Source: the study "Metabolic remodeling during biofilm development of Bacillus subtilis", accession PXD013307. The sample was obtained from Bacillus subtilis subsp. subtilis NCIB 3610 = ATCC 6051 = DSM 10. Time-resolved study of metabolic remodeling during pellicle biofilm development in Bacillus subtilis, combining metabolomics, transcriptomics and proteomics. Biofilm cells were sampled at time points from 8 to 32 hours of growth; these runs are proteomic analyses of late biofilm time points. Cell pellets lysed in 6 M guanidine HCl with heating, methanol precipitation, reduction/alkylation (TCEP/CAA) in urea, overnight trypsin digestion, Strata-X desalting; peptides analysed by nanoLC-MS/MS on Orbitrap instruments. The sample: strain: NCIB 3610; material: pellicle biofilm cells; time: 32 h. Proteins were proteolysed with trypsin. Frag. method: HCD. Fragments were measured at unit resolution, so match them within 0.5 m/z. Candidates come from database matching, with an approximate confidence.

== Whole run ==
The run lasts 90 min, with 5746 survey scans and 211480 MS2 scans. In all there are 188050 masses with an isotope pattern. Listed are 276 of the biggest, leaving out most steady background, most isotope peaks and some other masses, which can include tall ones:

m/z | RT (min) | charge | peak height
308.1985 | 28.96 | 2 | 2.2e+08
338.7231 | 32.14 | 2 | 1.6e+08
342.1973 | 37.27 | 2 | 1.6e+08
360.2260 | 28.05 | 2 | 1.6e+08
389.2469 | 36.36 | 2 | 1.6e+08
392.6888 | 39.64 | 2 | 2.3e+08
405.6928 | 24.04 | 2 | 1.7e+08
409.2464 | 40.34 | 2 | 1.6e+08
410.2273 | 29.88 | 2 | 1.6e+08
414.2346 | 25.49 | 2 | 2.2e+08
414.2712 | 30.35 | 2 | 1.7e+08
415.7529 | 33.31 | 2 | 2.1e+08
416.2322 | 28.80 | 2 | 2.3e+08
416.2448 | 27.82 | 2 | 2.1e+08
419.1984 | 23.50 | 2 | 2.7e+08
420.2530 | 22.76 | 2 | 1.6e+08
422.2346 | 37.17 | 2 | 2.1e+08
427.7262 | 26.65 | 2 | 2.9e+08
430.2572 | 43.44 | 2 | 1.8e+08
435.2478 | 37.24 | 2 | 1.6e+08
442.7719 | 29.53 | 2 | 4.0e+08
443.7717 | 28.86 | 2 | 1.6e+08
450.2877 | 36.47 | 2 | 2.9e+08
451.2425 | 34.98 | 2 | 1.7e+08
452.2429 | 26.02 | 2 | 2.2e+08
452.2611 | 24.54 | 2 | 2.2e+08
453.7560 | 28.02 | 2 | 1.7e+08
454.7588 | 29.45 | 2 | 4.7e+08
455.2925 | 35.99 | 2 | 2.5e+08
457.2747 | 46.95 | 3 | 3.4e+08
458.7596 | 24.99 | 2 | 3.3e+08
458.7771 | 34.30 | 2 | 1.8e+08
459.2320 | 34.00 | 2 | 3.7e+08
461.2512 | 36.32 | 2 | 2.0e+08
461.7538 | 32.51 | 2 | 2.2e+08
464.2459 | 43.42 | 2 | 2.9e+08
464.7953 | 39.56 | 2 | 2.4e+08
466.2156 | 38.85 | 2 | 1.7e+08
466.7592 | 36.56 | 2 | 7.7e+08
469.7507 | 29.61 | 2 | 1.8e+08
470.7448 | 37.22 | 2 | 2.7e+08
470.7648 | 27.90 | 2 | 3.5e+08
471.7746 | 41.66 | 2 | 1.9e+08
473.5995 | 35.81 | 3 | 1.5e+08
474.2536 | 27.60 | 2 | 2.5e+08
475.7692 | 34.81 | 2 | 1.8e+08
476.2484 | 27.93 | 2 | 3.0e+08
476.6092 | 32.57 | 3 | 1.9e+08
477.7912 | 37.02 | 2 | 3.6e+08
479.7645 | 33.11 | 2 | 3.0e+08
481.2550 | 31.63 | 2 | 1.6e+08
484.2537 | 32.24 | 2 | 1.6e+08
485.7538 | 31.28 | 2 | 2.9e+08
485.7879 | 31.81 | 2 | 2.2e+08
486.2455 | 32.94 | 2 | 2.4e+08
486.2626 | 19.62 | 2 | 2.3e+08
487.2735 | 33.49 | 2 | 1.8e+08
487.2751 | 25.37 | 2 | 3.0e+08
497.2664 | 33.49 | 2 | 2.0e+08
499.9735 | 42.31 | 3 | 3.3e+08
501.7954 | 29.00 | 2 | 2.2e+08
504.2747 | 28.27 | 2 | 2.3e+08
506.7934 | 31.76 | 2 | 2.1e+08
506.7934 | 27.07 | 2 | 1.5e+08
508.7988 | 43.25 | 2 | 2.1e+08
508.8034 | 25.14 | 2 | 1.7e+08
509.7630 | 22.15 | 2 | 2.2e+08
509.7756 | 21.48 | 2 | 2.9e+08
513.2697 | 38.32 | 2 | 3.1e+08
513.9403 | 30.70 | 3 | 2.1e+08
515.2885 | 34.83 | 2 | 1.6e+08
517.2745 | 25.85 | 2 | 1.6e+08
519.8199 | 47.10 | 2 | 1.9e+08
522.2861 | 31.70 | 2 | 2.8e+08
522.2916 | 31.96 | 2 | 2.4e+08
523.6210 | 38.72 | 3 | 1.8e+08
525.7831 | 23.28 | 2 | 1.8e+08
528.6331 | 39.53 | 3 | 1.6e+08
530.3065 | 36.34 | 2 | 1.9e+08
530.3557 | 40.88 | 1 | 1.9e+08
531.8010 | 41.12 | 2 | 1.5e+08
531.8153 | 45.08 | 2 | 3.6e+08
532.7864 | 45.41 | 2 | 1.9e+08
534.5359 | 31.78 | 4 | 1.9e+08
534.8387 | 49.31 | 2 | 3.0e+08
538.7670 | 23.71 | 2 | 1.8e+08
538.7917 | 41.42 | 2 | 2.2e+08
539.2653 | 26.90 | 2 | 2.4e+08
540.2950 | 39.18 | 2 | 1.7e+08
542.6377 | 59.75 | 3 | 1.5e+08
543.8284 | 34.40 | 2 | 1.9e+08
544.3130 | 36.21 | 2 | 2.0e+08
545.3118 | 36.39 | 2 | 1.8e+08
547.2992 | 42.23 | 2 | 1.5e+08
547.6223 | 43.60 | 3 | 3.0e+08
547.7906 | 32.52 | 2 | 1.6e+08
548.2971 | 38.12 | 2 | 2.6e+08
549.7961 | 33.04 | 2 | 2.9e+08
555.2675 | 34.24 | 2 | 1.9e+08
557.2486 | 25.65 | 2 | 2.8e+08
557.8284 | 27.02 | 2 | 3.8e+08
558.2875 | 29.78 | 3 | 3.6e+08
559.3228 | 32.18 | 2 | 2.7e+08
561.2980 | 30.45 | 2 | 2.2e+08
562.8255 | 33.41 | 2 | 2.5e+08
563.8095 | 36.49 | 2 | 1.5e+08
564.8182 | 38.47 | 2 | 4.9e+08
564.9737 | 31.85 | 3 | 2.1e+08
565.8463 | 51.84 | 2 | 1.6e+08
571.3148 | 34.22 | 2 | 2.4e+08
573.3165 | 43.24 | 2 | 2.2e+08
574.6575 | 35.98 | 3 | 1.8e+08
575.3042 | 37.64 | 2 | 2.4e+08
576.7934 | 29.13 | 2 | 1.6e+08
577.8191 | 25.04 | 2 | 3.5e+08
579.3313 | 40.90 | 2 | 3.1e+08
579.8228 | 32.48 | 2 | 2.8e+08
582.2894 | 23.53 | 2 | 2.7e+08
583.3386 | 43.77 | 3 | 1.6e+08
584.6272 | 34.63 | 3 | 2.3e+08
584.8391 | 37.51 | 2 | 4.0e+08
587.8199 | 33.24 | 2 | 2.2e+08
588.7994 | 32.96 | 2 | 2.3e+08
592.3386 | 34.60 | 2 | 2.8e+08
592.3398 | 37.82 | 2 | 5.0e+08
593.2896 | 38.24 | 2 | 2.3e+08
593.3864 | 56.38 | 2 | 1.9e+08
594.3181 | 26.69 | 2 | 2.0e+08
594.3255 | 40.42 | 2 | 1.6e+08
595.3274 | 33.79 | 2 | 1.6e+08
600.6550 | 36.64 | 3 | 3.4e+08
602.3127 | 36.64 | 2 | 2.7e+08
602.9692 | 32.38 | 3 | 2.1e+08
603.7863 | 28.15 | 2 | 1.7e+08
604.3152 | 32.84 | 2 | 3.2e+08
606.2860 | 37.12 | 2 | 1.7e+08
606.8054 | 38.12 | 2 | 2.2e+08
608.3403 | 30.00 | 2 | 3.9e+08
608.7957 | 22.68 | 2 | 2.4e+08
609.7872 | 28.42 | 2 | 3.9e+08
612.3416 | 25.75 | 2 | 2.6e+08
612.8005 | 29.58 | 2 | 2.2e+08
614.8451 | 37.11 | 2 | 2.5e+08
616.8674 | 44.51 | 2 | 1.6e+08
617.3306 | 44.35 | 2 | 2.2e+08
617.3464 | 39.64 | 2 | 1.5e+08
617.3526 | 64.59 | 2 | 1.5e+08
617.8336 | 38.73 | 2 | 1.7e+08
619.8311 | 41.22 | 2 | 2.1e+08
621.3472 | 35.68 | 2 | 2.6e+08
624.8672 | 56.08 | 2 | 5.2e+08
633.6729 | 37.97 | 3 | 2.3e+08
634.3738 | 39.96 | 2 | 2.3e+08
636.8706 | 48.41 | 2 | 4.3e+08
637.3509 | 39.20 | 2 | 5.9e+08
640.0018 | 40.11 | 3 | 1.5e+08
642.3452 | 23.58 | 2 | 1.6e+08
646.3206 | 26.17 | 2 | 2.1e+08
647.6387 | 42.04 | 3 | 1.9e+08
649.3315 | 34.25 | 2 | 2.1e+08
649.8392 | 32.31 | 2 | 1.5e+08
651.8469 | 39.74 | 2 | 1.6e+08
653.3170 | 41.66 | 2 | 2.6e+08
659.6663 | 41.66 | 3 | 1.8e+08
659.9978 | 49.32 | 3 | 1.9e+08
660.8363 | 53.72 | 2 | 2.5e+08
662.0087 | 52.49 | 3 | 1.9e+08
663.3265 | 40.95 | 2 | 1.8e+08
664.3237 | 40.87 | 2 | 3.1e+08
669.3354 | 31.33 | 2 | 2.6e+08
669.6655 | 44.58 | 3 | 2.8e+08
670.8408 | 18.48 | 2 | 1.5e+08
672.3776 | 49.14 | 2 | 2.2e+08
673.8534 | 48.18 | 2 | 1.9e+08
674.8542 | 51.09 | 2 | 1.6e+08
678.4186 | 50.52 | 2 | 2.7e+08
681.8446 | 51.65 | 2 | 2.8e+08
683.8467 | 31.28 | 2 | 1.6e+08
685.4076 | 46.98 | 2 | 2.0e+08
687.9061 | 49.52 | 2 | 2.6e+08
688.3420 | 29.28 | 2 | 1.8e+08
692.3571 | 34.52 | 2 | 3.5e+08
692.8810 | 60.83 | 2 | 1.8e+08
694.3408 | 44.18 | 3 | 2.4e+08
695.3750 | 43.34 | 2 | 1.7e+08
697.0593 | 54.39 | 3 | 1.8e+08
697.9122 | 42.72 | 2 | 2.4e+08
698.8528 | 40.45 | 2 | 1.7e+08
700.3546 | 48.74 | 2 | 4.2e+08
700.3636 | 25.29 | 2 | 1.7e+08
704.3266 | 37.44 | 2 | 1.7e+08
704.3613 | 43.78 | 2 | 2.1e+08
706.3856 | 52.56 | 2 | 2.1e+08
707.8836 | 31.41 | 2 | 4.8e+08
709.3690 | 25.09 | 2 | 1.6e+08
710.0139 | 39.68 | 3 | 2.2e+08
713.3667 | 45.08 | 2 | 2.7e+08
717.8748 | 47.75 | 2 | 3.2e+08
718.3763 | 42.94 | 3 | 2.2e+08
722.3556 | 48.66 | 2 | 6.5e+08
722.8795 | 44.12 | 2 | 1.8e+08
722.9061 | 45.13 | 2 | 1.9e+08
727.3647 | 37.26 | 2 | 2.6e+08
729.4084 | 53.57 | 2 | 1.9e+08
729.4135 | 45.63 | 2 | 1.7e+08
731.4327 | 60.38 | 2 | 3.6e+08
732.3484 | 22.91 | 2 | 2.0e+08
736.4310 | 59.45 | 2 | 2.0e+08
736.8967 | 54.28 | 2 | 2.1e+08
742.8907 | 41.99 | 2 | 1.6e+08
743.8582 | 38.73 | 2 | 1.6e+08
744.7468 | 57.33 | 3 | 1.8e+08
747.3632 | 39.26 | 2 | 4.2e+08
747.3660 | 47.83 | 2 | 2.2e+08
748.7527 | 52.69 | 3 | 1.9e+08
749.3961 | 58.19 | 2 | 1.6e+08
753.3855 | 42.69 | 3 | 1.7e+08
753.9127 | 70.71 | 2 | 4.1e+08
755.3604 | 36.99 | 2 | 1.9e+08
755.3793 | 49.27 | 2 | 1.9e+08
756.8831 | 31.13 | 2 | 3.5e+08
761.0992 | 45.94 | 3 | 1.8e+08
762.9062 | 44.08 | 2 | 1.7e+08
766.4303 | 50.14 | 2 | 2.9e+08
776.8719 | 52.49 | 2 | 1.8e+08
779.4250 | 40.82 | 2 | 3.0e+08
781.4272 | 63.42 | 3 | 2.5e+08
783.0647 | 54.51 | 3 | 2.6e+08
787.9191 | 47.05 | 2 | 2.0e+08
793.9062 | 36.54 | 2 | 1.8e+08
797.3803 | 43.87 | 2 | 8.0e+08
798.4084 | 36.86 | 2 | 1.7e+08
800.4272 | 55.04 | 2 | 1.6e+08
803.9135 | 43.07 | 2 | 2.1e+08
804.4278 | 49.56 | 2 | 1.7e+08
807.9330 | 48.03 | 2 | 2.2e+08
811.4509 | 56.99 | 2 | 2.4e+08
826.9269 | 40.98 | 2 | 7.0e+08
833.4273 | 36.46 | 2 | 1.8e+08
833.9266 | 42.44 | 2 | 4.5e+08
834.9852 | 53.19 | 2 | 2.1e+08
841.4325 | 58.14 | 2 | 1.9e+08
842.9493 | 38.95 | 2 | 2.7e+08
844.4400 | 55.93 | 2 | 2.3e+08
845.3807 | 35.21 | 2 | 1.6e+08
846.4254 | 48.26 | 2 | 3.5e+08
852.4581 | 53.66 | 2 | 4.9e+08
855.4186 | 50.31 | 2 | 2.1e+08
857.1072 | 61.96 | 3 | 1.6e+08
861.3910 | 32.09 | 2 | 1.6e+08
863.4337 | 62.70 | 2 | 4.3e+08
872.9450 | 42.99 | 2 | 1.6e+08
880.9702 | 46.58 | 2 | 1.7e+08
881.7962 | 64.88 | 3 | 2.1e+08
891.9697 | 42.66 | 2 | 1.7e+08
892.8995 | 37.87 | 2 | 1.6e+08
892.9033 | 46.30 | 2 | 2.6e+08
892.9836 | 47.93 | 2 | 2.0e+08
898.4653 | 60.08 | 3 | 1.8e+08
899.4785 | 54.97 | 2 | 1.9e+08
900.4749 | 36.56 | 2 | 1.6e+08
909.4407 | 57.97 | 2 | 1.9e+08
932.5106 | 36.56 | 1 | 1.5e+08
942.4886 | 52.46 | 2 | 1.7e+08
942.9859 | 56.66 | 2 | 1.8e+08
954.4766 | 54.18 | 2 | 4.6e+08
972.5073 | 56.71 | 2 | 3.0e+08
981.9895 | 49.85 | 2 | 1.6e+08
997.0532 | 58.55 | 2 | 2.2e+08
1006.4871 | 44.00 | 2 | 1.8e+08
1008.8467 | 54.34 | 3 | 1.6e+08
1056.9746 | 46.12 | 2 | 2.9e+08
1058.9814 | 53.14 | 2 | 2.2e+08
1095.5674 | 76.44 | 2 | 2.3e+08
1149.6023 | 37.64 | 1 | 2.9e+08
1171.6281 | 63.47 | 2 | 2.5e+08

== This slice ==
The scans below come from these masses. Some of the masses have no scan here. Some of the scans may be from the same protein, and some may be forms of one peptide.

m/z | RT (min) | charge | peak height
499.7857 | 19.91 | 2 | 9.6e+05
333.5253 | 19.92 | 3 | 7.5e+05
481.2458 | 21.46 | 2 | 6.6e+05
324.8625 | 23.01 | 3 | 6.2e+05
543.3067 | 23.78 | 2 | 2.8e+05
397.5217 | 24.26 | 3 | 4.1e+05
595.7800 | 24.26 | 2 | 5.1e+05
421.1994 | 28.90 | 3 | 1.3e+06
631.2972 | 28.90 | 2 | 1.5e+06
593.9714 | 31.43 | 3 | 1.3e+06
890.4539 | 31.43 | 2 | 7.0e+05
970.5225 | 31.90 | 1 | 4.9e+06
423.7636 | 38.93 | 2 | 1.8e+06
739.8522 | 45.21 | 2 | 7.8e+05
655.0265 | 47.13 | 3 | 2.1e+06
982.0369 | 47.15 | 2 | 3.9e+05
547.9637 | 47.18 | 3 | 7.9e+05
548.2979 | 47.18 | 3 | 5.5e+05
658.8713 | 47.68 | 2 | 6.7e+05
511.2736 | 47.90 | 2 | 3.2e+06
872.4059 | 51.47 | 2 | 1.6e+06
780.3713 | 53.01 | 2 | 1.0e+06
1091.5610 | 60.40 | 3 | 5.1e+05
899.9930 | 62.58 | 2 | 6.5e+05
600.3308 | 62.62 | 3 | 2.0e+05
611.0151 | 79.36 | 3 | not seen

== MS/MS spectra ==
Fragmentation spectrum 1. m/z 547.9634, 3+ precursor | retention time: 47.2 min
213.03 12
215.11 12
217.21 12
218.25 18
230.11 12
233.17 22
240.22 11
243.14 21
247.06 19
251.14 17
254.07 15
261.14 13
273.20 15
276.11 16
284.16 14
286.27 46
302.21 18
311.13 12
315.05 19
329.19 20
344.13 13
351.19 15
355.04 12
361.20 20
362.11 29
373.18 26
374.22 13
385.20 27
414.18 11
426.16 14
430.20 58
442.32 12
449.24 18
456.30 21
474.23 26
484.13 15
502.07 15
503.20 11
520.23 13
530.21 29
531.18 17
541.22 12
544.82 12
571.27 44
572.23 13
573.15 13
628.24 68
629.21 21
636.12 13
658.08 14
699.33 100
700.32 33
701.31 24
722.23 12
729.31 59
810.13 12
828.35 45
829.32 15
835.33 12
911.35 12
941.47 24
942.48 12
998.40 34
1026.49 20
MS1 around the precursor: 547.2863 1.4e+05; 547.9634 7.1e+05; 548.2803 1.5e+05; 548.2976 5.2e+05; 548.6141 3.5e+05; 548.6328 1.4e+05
Fragment annotation: 286.27 (y4²⁺) | 311.13 (b3-H2O) | 329.19 (b3) | 344.13 (y2-NH3) | 351.19 (b6²⁺) | 361.20 (y2) | 426.16 (b4) | 474.23 (y3) | 571.27 (y4) | 572.23 (y4 M+1) | 628.24 (y5) | 629.21 (y5 M+1) | 699.33 (y6) | 700.32 (y6 M+1) | 828.35 (y7) | 829.32 (y7 M+1) | 941.47 (y8) | 942.48 (y8 M+1)
Proposed peptide: AKEPFQLEAGPLWR (99%)
From: Polyketide synthase PksN (pksN, O31782)

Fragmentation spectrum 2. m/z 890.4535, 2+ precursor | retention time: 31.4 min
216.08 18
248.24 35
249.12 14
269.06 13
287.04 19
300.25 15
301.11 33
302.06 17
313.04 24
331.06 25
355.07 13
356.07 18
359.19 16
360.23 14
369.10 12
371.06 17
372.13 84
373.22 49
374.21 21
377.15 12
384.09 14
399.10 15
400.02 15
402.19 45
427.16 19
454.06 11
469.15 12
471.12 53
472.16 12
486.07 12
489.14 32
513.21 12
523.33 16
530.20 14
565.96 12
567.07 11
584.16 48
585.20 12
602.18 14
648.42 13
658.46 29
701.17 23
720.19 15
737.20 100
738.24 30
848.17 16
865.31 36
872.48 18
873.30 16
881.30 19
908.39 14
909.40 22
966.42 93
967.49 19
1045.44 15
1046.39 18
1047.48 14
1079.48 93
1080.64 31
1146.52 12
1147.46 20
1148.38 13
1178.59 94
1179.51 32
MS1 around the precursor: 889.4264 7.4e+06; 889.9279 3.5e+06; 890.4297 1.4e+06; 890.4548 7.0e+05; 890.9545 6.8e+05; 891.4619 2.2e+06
Fragment annotation: 313.04 (b3-H2O) | 331.06 (b3) | 384.09 (b4-H2O) | 402.19 (b4) | 427.16 (y3) | 471.12 (b5-H2O) | 489.14 (b5) | 584.16 (b6-H2O) | 602.18 (b6) | 701.17 (b7) | 737.20 (y6) | 738.24 (y6 M+1) | 865.31 (y7) | 881.30 (parent-H2O²⁺) | 966.42 (y8) | 967.49 (y8 M+1) | 1079.48 (y9) | 1080.64 (y9 M+1) | 1178.59 (y10) | 1179.51 (y10 M+1)
Proposed peptide: DSQASIVLTQPNVHDR (99%)
From: Polyketide synthase PksN (pksN, O31782)

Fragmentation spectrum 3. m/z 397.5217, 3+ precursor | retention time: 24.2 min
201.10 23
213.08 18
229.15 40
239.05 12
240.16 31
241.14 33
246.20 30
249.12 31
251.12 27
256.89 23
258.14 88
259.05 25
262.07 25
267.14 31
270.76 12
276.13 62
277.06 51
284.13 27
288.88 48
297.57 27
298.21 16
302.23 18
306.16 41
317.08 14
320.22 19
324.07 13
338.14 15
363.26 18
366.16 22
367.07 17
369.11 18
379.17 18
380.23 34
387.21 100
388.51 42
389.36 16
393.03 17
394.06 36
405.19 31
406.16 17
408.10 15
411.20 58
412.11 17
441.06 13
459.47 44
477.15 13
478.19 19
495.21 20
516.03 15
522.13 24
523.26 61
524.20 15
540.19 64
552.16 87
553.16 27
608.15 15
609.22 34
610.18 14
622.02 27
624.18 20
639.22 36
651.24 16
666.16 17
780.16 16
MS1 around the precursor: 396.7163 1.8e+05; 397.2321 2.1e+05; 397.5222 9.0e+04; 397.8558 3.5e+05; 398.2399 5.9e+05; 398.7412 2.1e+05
Fragment annotation: 270.76 (b4²⁺) | 276.13 (y2) | 320.22 (b5²⁺) | 394.06 (b6²⁺) | 405.19 (y3) | 411.20 (b3) | 412.11 (b3 M+1) | 459.47 (y7²⁺) | 516.03 (y8²⁺) | 540.19 (b4) | 552.16 (y4) | 553.16 (y4 M+1) | 639.22 (b5) | 651.24 (y5)
Proposed peptide: C[+57.0215]IHEVFEEK (99%)
From: Polyketide synthase PksN (pksN, O31782)

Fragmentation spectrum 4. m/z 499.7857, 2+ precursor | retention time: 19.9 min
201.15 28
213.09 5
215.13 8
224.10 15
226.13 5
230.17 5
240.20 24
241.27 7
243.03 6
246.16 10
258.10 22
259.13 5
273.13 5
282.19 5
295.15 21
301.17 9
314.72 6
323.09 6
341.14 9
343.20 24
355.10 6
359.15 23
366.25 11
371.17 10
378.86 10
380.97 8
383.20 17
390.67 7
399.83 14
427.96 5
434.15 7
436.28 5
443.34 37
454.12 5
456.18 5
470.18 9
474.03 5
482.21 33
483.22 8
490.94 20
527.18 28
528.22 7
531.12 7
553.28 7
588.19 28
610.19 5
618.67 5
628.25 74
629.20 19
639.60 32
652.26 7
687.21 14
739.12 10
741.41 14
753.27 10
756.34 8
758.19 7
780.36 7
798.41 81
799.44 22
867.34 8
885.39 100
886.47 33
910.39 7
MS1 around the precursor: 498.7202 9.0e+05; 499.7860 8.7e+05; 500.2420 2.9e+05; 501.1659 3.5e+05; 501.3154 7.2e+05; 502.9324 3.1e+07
Fragment annotation: 201.15 (b2) | 230.17 (a3) | 240.20 (b3-H2O) | 246.16 (y2) | 258.10 (b3) | 314.72 (y6²⁺) | 343.20 (a4) | 366.25 (y3-NH3) | 371.17 (b4) | 383.20 (y3) | 399.83 (y8²⁺) | 443.34 (y9²⁺) | 470.18 (y4) | 490.94 (parent-H2O²⁺) | 527.18 (y5) | 528.22 (y5 M+1) | 610.19 (y6-H2O) | 628.25 (y6) | 629.20 (y6 M+1) | 741.41 (y7) | 753.27 (b8) | 780.36 (y8-H2O) | 798.41 (y8) | 799.44 (y8 M+1) | 885.39 (y9) | 886.47 (y9 M+1)
Proposed peptide: ISGLTGSHVK (99%)
From: Polyketide synthase PksN (pksN, O31782)

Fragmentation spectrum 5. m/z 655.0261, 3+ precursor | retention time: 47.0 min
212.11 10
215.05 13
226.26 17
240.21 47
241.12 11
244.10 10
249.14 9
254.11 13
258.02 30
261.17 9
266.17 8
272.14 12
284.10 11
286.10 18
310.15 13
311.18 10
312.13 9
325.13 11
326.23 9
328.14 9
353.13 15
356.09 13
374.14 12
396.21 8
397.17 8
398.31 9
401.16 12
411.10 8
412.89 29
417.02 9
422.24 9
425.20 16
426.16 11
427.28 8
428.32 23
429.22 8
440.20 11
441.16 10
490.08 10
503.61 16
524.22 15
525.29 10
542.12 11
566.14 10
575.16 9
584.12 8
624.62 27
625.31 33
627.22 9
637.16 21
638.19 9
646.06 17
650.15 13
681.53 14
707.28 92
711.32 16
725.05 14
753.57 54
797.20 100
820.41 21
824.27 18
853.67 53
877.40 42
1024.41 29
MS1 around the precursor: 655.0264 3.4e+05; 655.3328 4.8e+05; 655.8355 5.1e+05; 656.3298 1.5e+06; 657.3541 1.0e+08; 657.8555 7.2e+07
Fragment annotation: 254.11 (y2-H2O) | 258.02 (b2) | 272.14 (y2) | 353.13 (b3-H2O) | 412.89 (y7²⁺) | 428.32 (y3) | 429.22 (y3 M+1) | 440.20 (b4-H2O) | 584.12 (b6-H2O) | 625.31 (y11²⁺) | 681.53 (y12²⁺) | 711.32 (y6) | 725.05 (y13²⁺) | 753.57 (y14²⁺) | 797.20 (y15²⁺) | 824.27 (y7) | 853.67 (y16²⁺) | 1024.41 (b10)
Proposed peptide: EQLSGSLPVLDLPADRPR (99%)
From: Polyketide synthase PksN (pksN, O31782)

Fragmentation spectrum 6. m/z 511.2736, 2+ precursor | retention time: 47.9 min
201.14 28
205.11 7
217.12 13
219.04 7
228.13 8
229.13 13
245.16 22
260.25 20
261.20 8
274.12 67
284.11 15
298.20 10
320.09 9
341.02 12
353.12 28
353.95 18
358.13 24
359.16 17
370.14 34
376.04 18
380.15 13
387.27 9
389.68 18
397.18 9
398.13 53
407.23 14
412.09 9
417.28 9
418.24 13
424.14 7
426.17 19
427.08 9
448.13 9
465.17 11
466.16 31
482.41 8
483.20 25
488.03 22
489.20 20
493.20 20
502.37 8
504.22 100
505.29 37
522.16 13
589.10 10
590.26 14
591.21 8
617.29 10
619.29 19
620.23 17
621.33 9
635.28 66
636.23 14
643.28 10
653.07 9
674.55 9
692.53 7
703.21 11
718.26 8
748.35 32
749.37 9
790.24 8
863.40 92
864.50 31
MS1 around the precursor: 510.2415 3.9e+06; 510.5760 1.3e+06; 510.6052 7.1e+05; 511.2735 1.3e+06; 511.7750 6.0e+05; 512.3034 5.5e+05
Fragment annotation: 260.25 (y2) | 274.12 (b3) | 407.23 (y3) | 502.37 (parent-H2O²⁺) | 504.22 (y4) | 505.29 (y4 M+1) | 635.28 (y5) | 636.23 (y5 M+1) | 748.35 (y6) | 749.37 (y6 M+1) | 863.40 (y7) | 864.50 (y7 M+1)
Proposed peptide: SADIMPFLK (99%)
From: Polyketide synthase PksN (pksN, O31782)

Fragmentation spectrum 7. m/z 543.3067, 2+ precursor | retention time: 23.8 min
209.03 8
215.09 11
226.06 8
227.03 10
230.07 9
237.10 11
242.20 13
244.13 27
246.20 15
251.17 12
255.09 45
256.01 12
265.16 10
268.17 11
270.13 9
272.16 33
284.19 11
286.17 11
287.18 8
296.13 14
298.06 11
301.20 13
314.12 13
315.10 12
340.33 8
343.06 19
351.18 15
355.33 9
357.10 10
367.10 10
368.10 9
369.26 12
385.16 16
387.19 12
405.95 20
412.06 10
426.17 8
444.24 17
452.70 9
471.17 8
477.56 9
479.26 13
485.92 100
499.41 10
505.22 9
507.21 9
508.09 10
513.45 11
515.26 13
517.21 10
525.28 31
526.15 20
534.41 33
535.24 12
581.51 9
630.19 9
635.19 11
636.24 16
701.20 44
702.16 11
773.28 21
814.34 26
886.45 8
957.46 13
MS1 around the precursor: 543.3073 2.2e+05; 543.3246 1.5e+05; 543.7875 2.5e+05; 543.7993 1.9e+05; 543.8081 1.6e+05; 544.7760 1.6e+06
Fragment annotation: 244.13 (a2 or y5-H2O²⁺) | 255.09 (b2-NH3) | 272.16 (b2) | 351.18 (y7²⁺) | 357.10 (a3) | 367.10 (b3-H2O) | 385.16 (b3) | 405.95 (y4) | 485.92 (y9²⁺) | 505.22 (y5) | 534.41 (parent-H2O²⁺) | 701.20 (y7) | 702.16 (y7 M+1) | 814.34 (y8)
Proposed peptide: DRIPVVSSGR (99%)
From: tRNA pseudouridine synthase A (truA, P70973)

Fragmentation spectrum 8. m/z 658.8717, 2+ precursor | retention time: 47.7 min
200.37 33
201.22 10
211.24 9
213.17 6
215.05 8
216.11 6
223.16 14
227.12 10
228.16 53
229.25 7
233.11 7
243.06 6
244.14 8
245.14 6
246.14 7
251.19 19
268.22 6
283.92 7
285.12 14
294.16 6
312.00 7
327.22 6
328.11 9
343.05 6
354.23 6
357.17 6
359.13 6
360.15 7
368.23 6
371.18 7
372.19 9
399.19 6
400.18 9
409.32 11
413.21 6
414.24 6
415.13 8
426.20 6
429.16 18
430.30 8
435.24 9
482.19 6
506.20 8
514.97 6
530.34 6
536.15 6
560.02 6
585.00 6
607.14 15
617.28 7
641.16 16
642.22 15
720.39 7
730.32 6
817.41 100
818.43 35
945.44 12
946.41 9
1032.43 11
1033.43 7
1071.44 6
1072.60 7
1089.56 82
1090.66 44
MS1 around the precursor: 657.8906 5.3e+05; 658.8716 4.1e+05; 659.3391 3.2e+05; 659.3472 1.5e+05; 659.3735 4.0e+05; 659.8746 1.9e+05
Fragment annotation: 228.16 (b2) | 268.22 (b3-NH3) | 285.12 (b3) | 354.23 (b4-H2O) | 372.19 (b4) | 400.18 (y7-H2O²⁺) | 409.32 (y7²⁺) | 435.24 (y3) | 482.19 (b5-H2O) | 506.20 (y4) | 720.39 (y6) | 817.41 (y7) | 818.43 (y7 M+1) | 945.44 (y8) | 946.41 (y8 M+1) | 1032.43 (y9) | 1033.43 (y9 M+1) | 1072.60 (y10-NH3) | 1089.56 (y10) | 1090.66 (y10 M+1)
Proposed peptide: NIGSQPLTAFIR (99%)
From: Polyketide synthase PksN (pksN, O31782)

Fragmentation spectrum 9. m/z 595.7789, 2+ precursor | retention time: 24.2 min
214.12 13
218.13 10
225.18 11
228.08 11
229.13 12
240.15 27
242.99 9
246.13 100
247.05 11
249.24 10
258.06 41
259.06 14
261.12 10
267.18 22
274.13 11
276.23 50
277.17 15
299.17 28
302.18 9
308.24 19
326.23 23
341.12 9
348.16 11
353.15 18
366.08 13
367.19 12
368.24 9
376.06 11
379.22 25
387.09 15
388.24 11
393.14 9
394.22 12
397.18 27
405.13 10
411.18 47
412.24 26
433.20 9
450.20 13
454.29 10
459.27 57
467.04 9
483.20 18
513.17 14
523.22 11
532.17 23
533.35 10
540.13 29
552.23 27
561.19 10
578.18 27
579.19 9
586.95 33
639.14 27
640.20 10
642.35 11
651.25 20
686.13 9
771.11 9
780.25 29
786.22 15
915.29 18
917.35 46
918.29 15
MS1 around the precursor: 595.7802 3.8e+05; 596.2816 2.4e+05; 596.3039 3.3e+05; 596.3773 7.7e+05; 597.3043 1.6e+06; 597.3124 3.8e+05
Same neutral mass as scan 3, at another charge and at about the same time. Shared peaks include scan 3's b3, b4, b5, y2, y3, y4, y5 and y7²⁺.
Fragment annotation: 246.13 (a2) | 258.06 (y2-H2O) | 274.13 (b2) | 276.23 (y2) | 326.23 (y5²⁺) | 387.09 (y3-H2O) | 393.14 (b3-H2O) | 405.13 (y3) | 411.18 (b3) | 459.27 (y7²⁺) | 540.13 (b4) | 552.23 (y4) | 586.95 (parent-H2O²⁺) | 639.14 (b5) | 640.20 (b5 M+1) | 651.25 (y5) | 780.25 (y6) | 786.22 (b6) | 915.29 (b7) | 917.35 (y7) | 918.29 (y7 M+1)
Proposed peptide: C[+57.0215]IHEVFEEK (99%)
From: Polyketide synthase PksN (pksN, O31782)

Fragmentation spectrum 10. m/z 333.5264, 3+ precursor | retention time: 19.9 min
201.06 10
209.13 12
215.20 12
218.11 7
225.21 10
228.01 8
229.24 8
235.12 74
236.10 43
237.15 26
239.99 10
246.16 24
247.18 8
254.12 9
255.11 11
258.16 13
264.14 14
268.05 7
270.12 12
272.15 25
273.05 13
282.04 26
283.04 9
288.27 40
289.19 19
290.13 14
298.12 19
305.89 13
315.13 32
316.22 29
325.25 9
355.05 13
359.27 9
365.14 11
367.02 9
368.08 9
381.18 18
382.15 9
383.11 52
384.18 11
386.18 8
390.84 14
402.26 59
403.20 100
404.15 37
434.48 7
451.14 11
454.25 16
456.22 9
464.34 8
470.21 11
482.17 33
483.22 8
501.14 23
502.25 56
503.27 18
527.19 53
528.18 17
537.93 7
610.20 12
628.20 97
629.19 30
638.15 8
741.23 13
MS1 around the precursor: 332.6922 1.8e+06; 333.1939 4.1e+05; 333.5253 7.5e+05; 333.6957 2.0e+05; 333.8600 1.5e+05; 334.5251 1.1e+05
Same neutral mass as scan 4, at another charge and at about the same time. Recurring here: scan 4's b3, y2, y3, y4, y5, y6, y6²⁺ and y7.
Fragment annotation: 201.06 (b2) | 246.16 (y2) | 258.16 (b3) | 264.14 (y5²⁺) | 315.13 (y6²⁺) | 365.14 (y3-H2O) | 383.11 (y3) | 384.18 (y3 M+1) | 470.21 (y4) | 527.19 (y5) | 528.18 (y5 M+1) | 628.20 (y6) | 629.19 (y6 M+1) | 741.23 (y7)
Proposed peptide: ISGLTGSHVK (99%)
From: Polyketide synthase PksN (pksN, O31782)

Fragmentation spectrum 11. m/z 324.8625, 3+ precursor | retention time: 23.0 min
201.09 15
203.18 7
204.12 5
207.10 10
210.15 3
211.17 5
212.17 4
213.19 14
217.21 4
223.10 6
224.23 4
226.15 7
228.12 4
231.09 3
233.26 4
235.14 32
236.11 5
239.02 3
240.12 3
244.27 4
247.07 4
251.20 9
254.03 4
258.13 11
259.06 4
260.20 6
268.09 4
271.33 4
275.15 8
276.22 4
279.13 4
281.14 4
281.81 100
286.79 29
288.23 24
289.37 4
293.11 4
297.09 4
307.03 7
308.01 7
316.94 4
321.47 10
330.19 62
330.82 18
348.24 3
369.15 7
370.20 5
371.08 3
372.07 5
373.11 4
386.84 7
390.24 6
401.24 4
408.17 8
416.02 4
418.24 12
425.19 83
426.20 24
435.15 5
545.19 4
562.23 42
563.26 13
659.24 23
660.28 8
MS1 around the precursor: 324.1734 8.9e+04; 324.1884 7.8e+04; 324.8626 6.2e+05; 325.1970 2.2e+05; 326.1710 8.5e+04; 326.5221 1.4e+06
Fragment annotation: 201.09 (b2) | 213.19 (y3²⁺) | 258.13 (y6³⁺) | 275.15 (b5²⁺) | 281.81 (y4²⁺) | 288.23 (y2) | 330.19 (y5²⁺) | 408.17 (y3-NH3) | 425.19 (y3) | 426.20 (y3 M+1) | 562.23 (y4) | 563.26 (y4 M+1) | 659.24 (y5) | 660.28 (y5 M+1)
Proposed peptide: SLLPHHLR (85%) / something else (15%)
From: Polyketide synthase PksN (pksN, O31782)

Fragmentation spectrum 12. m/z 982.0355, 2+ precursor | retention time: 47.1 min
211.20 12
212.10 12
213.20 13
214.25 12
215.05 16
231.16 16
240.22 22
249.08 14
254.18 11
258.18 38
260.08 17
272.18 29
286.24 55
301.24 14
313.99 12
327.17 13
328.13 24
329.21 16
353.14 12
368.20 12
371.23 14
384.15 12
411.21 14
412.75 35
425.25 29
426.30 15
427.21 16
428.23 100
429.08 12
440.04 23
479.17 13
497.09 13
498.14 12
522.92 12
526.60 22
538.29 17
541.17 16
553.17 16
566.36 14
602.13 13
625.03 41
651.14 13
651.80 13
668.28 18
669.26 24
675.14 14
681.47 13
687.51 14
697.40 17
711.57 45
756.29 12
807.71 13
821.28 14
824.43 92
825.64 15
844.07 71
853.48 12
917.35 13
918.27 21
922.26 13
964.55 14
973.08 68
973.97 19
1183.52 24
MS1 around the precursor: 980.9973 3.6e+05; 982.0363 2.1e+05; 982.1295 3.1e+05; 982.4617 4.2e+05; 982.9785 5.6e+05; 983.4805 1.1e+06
The same neutral mass as scan 5, in a different charge state and at about the same time. The peaks in common include scan 5's b2, y2, y3, y6, y7, y11²⁺, y12²⁺ and y16²⁺.
Fragment annotation: 240.22 (b2-H2O) | 254.18 (y2-H2O) | 258.18 (b2) | 272.18 (y2) | 353.14 (b3-H2O) | 371.23 (b3) | 411.21 (y3-NH3) | 428.23 (y3) | 429.08 (y3 M+1) | 602.13 (b6) | 625.03 (y11²⁺) | 681.47 (y12²⁺) | 687.51 (a7) | 697.40 (b7-H2O) | 711.57 (y6) | 824.43 (y7) | 853.48 (y16²⁺) | 973.08 (parent-H2O²⁺)
Proposed peptide: EQLSGSLPVLDLPADRPR (99%)
From: Polyketide synthase PksN (pksN, O31782)

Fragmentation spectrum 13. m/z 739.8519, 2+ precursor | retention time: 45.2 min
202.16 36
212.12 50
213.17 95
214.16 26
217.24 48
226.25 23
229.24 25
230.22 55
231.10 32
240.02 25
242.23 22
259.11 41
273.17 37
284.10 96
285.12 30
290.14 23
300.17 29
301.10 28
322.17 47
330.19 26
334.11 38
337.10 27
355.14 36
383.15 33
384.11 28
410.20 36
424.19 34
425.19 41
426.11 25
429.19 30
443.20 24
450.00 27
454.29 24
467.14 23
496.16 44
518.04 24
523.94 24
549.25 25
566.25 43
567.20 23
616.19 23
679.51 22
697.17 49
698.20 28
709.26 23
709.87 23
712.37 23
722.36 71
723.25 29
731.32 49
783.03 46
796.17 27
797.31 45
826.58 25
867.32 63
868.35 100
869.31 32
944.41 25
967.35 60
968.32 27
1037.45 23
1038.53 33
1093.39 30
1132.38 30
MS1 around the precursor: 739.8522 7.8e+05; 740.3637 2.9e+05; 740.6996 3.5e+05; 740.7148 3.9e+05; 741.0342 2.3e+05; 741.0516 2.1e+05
Fragment annotation: 202.16 (a2) | 212.12 (b2-H2O) | 230.22 (b2) | 290.14 (y2) | 424.19 (b4-H2O) | 425.19 (b4-NH3 or y7-H2O²⁺) | 496.16 (b5-NH3) | 549.25 (y4-NH3) | 566.25 (y4) | 697.17 (y5) | 698.20 (y5 M+1) | 796.17 (y6) | 867.32 (y7) | 1037.45 (y9)
Proposed peptide: QTPDAVAVMFEDR (99%)
From: Polyketide synthase PksN (pksN, O31782)

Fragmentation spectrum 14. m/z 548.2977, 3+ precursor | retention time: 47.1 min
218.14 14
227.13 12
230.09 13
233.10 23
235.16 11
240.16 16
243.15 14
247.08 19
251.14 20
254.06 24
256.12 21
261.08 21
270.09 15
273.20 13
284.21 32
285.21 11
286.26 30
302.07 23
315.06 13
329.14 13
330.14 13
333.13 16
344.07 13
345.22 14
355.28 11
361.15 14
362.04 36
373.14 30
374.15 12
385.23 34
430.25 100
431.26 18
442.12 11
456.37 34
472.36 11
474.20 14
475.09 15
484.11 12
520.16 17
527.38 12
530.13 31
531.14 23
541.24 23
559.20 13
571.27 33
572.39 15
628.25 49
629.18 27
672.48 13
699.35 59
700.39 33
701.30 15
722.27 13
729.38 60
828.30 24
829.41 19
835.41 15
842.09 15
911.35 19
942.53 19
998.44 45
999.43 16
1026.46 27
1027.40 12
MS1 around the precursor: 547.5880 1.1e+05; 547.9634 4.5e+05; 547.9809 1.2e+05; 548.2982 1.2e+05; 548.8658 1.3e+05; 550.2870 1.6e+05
Fragment annotation: 286.26 (y4²⁺) | 329.14 (b3) | 344.07 (y2-NH3) | 361.15 (y2) | 472.36 (b8²⁺) | 474.20 (y3) | 571.27 (y4) | 572.39 (y4 M+1) | 628.25 (y5) | 699.35 (y6) | 700.39 (y6 M+1) | 828.30 (y7)
Proposed peptide: AKEPFQLEAGPLWR selected as M+1 (99%)
From: Polyketide synthase PksN (pksN, O31782)

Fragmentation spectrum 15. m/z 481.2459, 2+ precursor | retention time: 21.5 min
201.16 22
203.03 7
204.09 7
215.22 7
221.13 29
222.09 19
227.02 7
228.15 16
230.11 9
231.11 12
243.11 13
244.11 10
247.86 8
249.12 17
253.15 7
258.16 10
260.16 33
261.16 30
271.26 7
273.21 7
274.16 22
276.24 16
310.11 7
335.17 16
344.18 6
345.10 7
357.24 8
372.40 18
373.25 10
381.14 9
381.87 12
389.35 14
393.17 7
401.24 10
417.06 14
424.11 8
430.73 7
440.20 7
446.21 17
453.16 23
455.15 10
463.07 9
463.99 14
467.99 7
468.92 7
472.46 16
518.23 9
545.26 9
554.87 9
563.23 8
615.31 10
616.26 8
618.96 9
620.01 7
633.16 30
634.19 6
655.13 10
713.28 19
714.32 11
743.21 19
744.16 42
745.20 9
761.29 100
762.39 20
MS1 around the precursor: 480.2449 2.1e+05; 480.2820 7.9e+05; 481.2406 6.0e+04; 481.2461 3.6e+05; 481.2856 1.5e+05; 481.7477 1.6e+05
Fragment annotation: 201.16 (b2) | 258.16 (y2-H2O) | 276.24 (y2) | 389.35 (y3) | 430.73 (y7²⁺) | 472.46 (parent-H2O²⁺) | 518.23 (y4) | 633.16 (y5) | 634.19 (y5 M+1) | 761.29 (y6) | 762.39 (y6 M+1)
Proposed peptide: TVQDELEK (99%)
From: tRNA pseudouridine synthase A (truA, P70973)

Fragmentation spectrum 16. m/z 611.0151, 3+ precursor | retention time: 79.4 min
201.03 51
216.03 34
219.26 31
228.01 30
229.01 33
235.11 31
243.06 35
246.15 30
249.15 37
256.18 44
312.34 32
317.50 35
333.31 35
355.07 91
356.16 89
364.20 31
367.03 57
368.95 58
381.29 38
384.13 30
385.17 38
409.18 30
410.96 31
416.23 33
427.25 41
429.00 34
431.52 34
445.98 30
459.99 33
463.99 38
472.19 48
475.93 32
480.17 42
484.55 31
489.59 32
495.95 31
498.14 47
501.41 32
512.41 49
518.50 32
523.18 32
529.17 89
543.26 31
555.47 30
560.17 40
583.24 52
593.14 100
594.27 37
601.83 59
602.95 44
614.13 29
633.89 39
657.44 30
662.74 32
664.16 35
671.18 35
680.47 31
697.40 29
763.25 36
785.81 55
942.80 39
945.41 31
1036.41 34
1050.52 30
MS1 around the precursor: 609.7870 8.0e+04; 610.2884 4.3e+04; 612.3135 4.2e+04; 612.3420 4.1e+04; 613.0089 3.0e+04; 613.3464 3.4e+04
Fragment annotation: no assignments
Proposed peptide: none found

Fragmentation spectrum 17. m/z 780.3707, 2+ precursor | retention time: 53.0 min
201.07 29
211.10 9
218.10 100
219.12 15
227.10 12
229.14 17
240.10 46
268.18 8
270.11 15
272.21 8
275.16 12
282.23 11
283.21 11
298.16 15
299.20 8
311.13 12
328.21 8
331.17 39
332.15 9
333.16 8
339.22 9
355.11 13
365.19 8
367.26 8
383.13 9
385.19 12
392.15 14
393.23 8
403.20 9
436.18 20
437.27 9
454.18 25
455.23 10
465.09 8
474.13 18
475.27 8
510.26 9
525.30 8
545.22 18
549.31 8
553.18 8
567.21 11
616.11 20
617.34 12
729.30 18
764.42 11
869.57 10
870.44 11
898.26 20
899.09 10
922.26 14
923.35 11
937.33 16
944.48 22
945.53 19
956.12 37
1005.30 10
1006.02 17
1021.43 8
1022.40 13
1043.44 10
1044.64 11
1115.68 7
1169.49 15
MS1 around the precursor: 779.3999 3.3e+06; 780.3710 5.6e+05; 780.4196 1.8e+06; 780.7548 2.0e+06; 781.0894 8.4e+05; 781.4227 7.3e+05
Fragment annotation: 201.07 (a2) | 211.10 (b2-H2O) | 229.14 (b2) | 331.17 (y3-H2O) | 392.15 (b3) | 436.18 (y4) | 549.31 (y5) | 922.26 (y8) | 1021.43 (y9)
Proposed peptide: DLYFVEEDISAMK (90%)
From: Polyketide synthase PksN (pksN, O31782)

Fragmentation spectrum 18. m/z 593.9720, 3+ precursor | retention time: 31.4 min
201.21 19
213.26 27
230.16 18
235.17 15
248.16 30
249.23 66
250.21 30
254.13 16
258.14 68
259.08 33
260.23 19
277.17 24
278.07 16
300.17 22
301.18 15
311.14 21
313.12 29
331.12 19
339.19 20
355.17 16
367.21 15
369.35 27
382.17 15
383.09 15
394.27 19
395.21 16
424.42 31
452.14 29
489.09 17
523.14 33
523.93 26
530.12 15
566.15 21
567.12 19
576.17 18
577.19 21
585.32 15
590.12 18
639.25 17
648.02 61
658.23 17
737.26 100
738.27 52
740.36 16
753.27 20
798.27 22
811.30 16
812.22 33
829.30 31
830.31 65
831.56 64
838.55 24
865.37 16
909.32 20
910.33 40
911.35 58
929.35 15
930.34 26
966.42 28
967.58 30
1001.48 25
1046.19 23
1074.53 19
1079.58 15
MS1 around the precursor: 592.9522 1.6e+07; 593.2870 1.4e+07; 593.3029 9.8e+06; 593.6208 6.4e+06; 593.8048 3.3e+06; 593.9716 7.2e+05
Same neutral mass as scan 2, in a different charge state and at about the same time. Shared peaks include that scan's b3, b5, y6, y7, y8 and y9.
Fragment annotation: 313.12 (b3-H2O) | 331.12 (b3) | 369.35 (y6²⁺) | 489.09 (b5) | 585.32 (b6-NH3) | 590.12 (y10²⁺) | 737.26 (y6) | 738.27 (y6 M+1) | 865.37 (y7) | 966.42 (y8) | 1079.58 (y9)
Proposed peptide: DSQASIVLTQPNVHDR (90%)
From: Polyketide synthase PksN (pksN, O31782)

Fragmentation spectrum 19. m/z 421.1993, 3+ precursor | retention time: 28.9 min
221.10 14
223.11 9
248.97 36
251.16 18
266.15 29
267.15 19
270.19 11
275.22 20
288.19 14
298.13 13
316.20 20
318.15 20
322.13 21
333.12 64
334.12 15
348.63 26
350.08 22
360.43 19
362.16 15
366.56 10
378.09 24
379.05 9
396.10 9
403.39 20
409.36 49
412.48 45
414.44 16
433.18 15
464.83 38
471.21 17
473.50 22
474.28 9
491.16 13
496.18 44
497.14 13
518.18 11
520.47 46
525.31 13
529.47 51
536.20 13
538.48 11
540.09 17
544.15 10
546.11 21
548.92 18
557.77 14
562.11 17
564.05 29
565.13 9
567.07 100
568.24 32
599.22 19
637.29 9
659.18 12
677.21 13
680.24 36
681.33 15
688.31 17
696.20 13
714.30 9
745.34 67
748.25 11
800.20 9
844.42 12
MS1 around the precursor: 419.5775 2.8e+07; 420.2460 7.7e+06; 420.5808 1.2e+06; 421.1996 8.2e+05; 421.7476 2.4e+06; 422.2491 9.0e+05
Fragment annotation: 333.12 (y2) | 409.36 (y6²⁺) | 496.18 (y3) | 497.14 (y3 M+1) | 538.48 (y8²⁺) | 567.07 (y4 or y9²⁺) | 680.24 (y5) | 681.33 (y5 M+1)
Proposed peptide: EGEEHLAYWK (99%)
From: Polyketide synthase PksN (pksN, O31782)

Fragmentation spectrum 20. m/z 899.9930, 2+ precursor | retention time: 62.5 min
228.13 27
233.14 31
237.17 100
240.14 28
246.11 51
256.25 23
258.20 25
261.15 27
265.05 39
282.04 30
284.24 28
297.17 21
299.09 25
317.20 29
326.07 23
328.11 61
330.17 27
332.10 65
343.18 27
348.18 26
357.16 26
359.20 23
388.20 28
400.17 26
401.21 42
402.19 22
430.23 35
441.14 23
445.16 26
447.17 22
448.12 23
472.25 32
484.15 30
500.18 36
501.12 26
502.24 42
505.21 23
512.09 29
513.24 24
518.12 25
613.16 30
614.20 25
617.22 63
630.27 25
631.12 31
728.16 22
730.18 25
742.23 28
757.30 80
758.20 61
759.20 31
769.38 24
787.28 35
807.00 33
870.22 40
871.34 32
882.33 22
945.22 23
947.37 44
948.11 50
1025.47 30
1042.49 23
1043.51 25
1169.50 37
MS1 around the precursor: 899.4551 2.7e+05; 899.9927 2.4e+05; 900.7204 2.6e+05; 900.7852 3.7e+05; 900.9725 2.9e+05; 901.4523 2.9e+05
Fragment annotation: 228.13 (y2-H2O) | 246.11 (y2) | 299.09 (y3-H2O) | 317.20 (y3) | 430.23 (y4) | 447.17 (b3) | 500.18 (b4-H2O) | 518.12 (b4) | 613.16 (b5-H2O) | 631.12 (b5) | 728.16 (b6-NH3) | 757.30 (y7) | 807.00 (y15²⁺) | 870.22 (y8) | 1025.47 (b9-NH3) | 1042.49 (b9)
Proposed peptide: WPYALNALLPDDIAVK (99%)
From: tRNA pseudouridine synthase A (truA, P70973)

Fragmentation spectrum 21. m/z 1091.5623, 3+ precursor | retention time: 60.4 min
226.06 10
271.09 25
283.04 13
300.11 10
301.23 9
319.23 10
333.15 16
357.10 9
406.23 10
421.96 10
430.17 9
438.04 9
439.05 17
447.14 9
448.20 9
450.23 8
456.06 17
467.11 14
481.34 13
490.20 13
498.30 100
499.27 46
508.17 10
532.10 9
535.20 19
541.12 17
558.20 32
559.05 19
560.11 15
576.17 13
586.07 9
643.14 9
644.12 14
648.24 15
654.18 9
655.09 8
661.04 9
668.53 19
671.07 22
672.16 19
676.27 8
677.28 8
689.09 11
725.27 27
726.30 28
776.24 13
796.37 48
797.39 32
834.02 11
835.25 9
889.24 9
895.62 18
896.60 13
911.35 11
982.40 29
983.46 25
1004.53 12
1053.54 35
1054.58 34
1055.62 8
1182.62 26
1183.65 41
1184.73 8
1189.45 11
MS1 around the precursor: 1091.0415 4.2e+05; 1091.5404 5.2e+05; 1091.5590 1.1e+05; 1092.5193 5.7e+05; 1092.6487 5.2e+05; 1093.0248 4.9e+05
Fragment annotation: no assignments
Proposed peptide: none found

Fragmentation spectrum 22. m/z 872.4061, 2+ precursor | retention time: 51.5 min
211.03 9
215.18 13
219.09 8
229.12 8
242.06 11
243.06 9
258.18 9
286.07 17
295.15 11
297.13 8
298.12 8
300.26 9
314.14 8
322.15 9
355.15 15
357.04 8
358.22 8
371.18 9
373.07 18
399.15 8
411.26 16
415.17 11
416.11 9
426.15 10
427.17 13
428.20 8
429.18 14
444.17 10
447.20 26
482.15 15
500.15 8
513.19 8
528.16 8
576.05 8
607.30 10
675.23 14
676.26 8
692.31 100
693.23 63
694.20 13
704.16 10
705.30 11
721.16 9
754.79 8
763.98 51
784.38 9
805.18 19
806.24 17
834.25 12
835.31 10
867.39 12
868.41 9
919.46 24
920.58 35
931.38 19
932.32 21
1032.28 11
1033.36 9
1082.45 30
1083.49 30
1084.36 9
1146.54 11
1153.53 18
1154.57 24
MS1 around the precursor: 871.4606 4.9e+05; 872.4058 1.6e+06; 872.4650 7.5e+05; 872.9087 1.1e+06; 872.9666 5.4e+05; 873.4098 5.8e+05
Fragment annotation: 219.09 (b2) | 322.15 (y2) | 355.15 (b4-H2O) | 373.07 (b4) | 482.15 (y3) | 675.23 (y5-NH3) | 676.26 (y5-NH3 M+1) | 692.31 (y5) | 919.46 (y7) | 1082.45 (y8) | 1153.53 (y9)
Proposed peptide: MSPGMSAYNIPLC[+57.0215]FR (99%)
From: Polyketide synthase PksN (pksN, O31782)

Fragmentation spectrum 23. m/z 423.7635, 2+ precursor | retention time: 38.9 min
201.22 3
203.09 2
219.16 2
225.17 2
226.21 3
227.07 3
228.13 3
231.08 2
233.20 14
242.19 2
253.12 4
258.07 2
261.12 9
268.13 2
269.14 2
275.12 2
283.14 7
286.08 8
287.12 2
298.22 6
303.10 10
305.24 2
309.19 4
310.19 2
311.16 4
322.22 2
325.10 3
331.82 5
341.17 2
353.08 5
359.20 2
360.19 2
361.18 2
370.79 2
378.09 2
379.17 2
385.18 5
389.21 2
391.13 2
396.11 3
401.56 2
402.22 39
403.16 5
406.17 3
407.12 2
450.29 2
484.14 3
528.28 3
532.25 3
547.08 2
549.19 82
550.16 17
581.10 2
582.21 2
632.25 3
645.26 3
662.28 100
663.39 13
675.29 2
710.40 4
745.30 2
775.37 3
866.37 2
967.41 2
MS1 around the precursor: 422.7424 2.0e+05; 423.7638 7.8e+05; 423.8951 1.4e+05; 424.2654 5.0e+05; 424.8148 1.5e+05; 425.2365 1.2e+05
Fragment annotation: 286.08 (y2-NH3) | 298.22 (b3) | 303.10 (y2) | 385.18 (y3-NH3) | 402.22 (y3) | 403.16 (y3 M+1) | 532.25 (y4-NH3) | 549.19 (y4) | 550.16 (y4 M+1) | 645.26 (y5-NH3) | 662.28 (y5) | 663.39 (y5 M+1) | 775.37 (y6)
Proposed peptide: ALLFVQR (99%)
From: Polyketide synthase PksN (pksN, O31782)

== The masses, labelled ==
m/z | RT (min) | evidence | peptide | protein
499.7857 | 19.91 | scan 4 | ISGLTGSHVK | pksN
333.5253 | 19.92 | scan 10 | ISGLTGSHVK | pksN
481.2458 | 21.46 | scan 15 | TVQDELEK | truA
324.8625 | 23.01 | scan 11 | SLLPHHLR | pksN
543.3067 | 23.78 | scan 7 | DRIPVVSSGR | truA
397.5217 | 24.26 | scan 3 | C[+57.0215]IHEVFEEK | pksN
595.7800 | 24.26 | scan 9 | C[+57.0215]IHEVFEEK | pksN
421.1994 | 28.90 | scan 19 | EGEEHLAYWK | pksN
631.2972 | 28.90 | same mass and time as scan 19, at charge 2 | EGEEHLAYWK | pksN
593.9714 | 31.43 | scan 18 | DSQASIVLTQPNVHDR | pksN
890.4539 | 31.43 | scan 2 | DSQASIVLTQPNVHDR | pksN
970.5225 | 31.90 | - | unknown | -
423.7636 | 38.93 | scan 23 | ALLFVQR | pksN
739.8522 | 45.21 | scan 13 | QTPDAVAVMFEDR | pksN
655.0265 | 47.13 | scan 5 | EQLSGSLPVLDLPADRPR | pksN
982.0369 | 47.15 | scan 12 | EQLSGSLPVLDLPADRPR | pksN
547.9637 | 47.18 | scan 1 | AKEPFQLEAGPLWR | pksN
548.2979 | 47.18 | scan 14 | AKEPFQLEAGPLWR selected as M+1 | pksN
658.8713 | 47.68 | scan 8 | NIGSQPLTAFIR | pksN
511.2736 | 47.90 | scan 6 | SADIMPFLK | pksN
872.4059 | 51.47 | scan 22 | MSPGMSAYNIPLC[+57.0215]FR | pksN
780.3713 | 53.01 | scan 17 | DLYFVEEDISAMK | pksN
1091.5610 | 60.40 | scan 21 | unknown | -
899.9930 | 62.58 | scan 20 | WPYALNALLPDDIAVK | truA
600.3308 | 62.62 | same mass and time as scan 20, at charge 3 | WPYALNALLPDDIAVK | truA
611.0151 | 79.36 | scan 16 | unknown | -

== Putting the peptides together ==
- Scans 1, 2, 3, 4, 5, 6, 8, 9, 10, 11, 12, 13, 14, 17, 18, 19, 22 and 23: 13 peptides of Polyketide synthase PksN (pksN, O31782). These scans cover residues 22-36, 49-55, 80-101, 104-117, 187-214, 227-234, 300-311, 467-475, 478-490 and 561-586 of its 5488 residues.
- Scans 7, 15 and 20: 3 peptides of tRNA pseudouridine synthase A (truA, P70973). These scans cover residues 25-32, 42-51 and 76-91 of its 247 residues.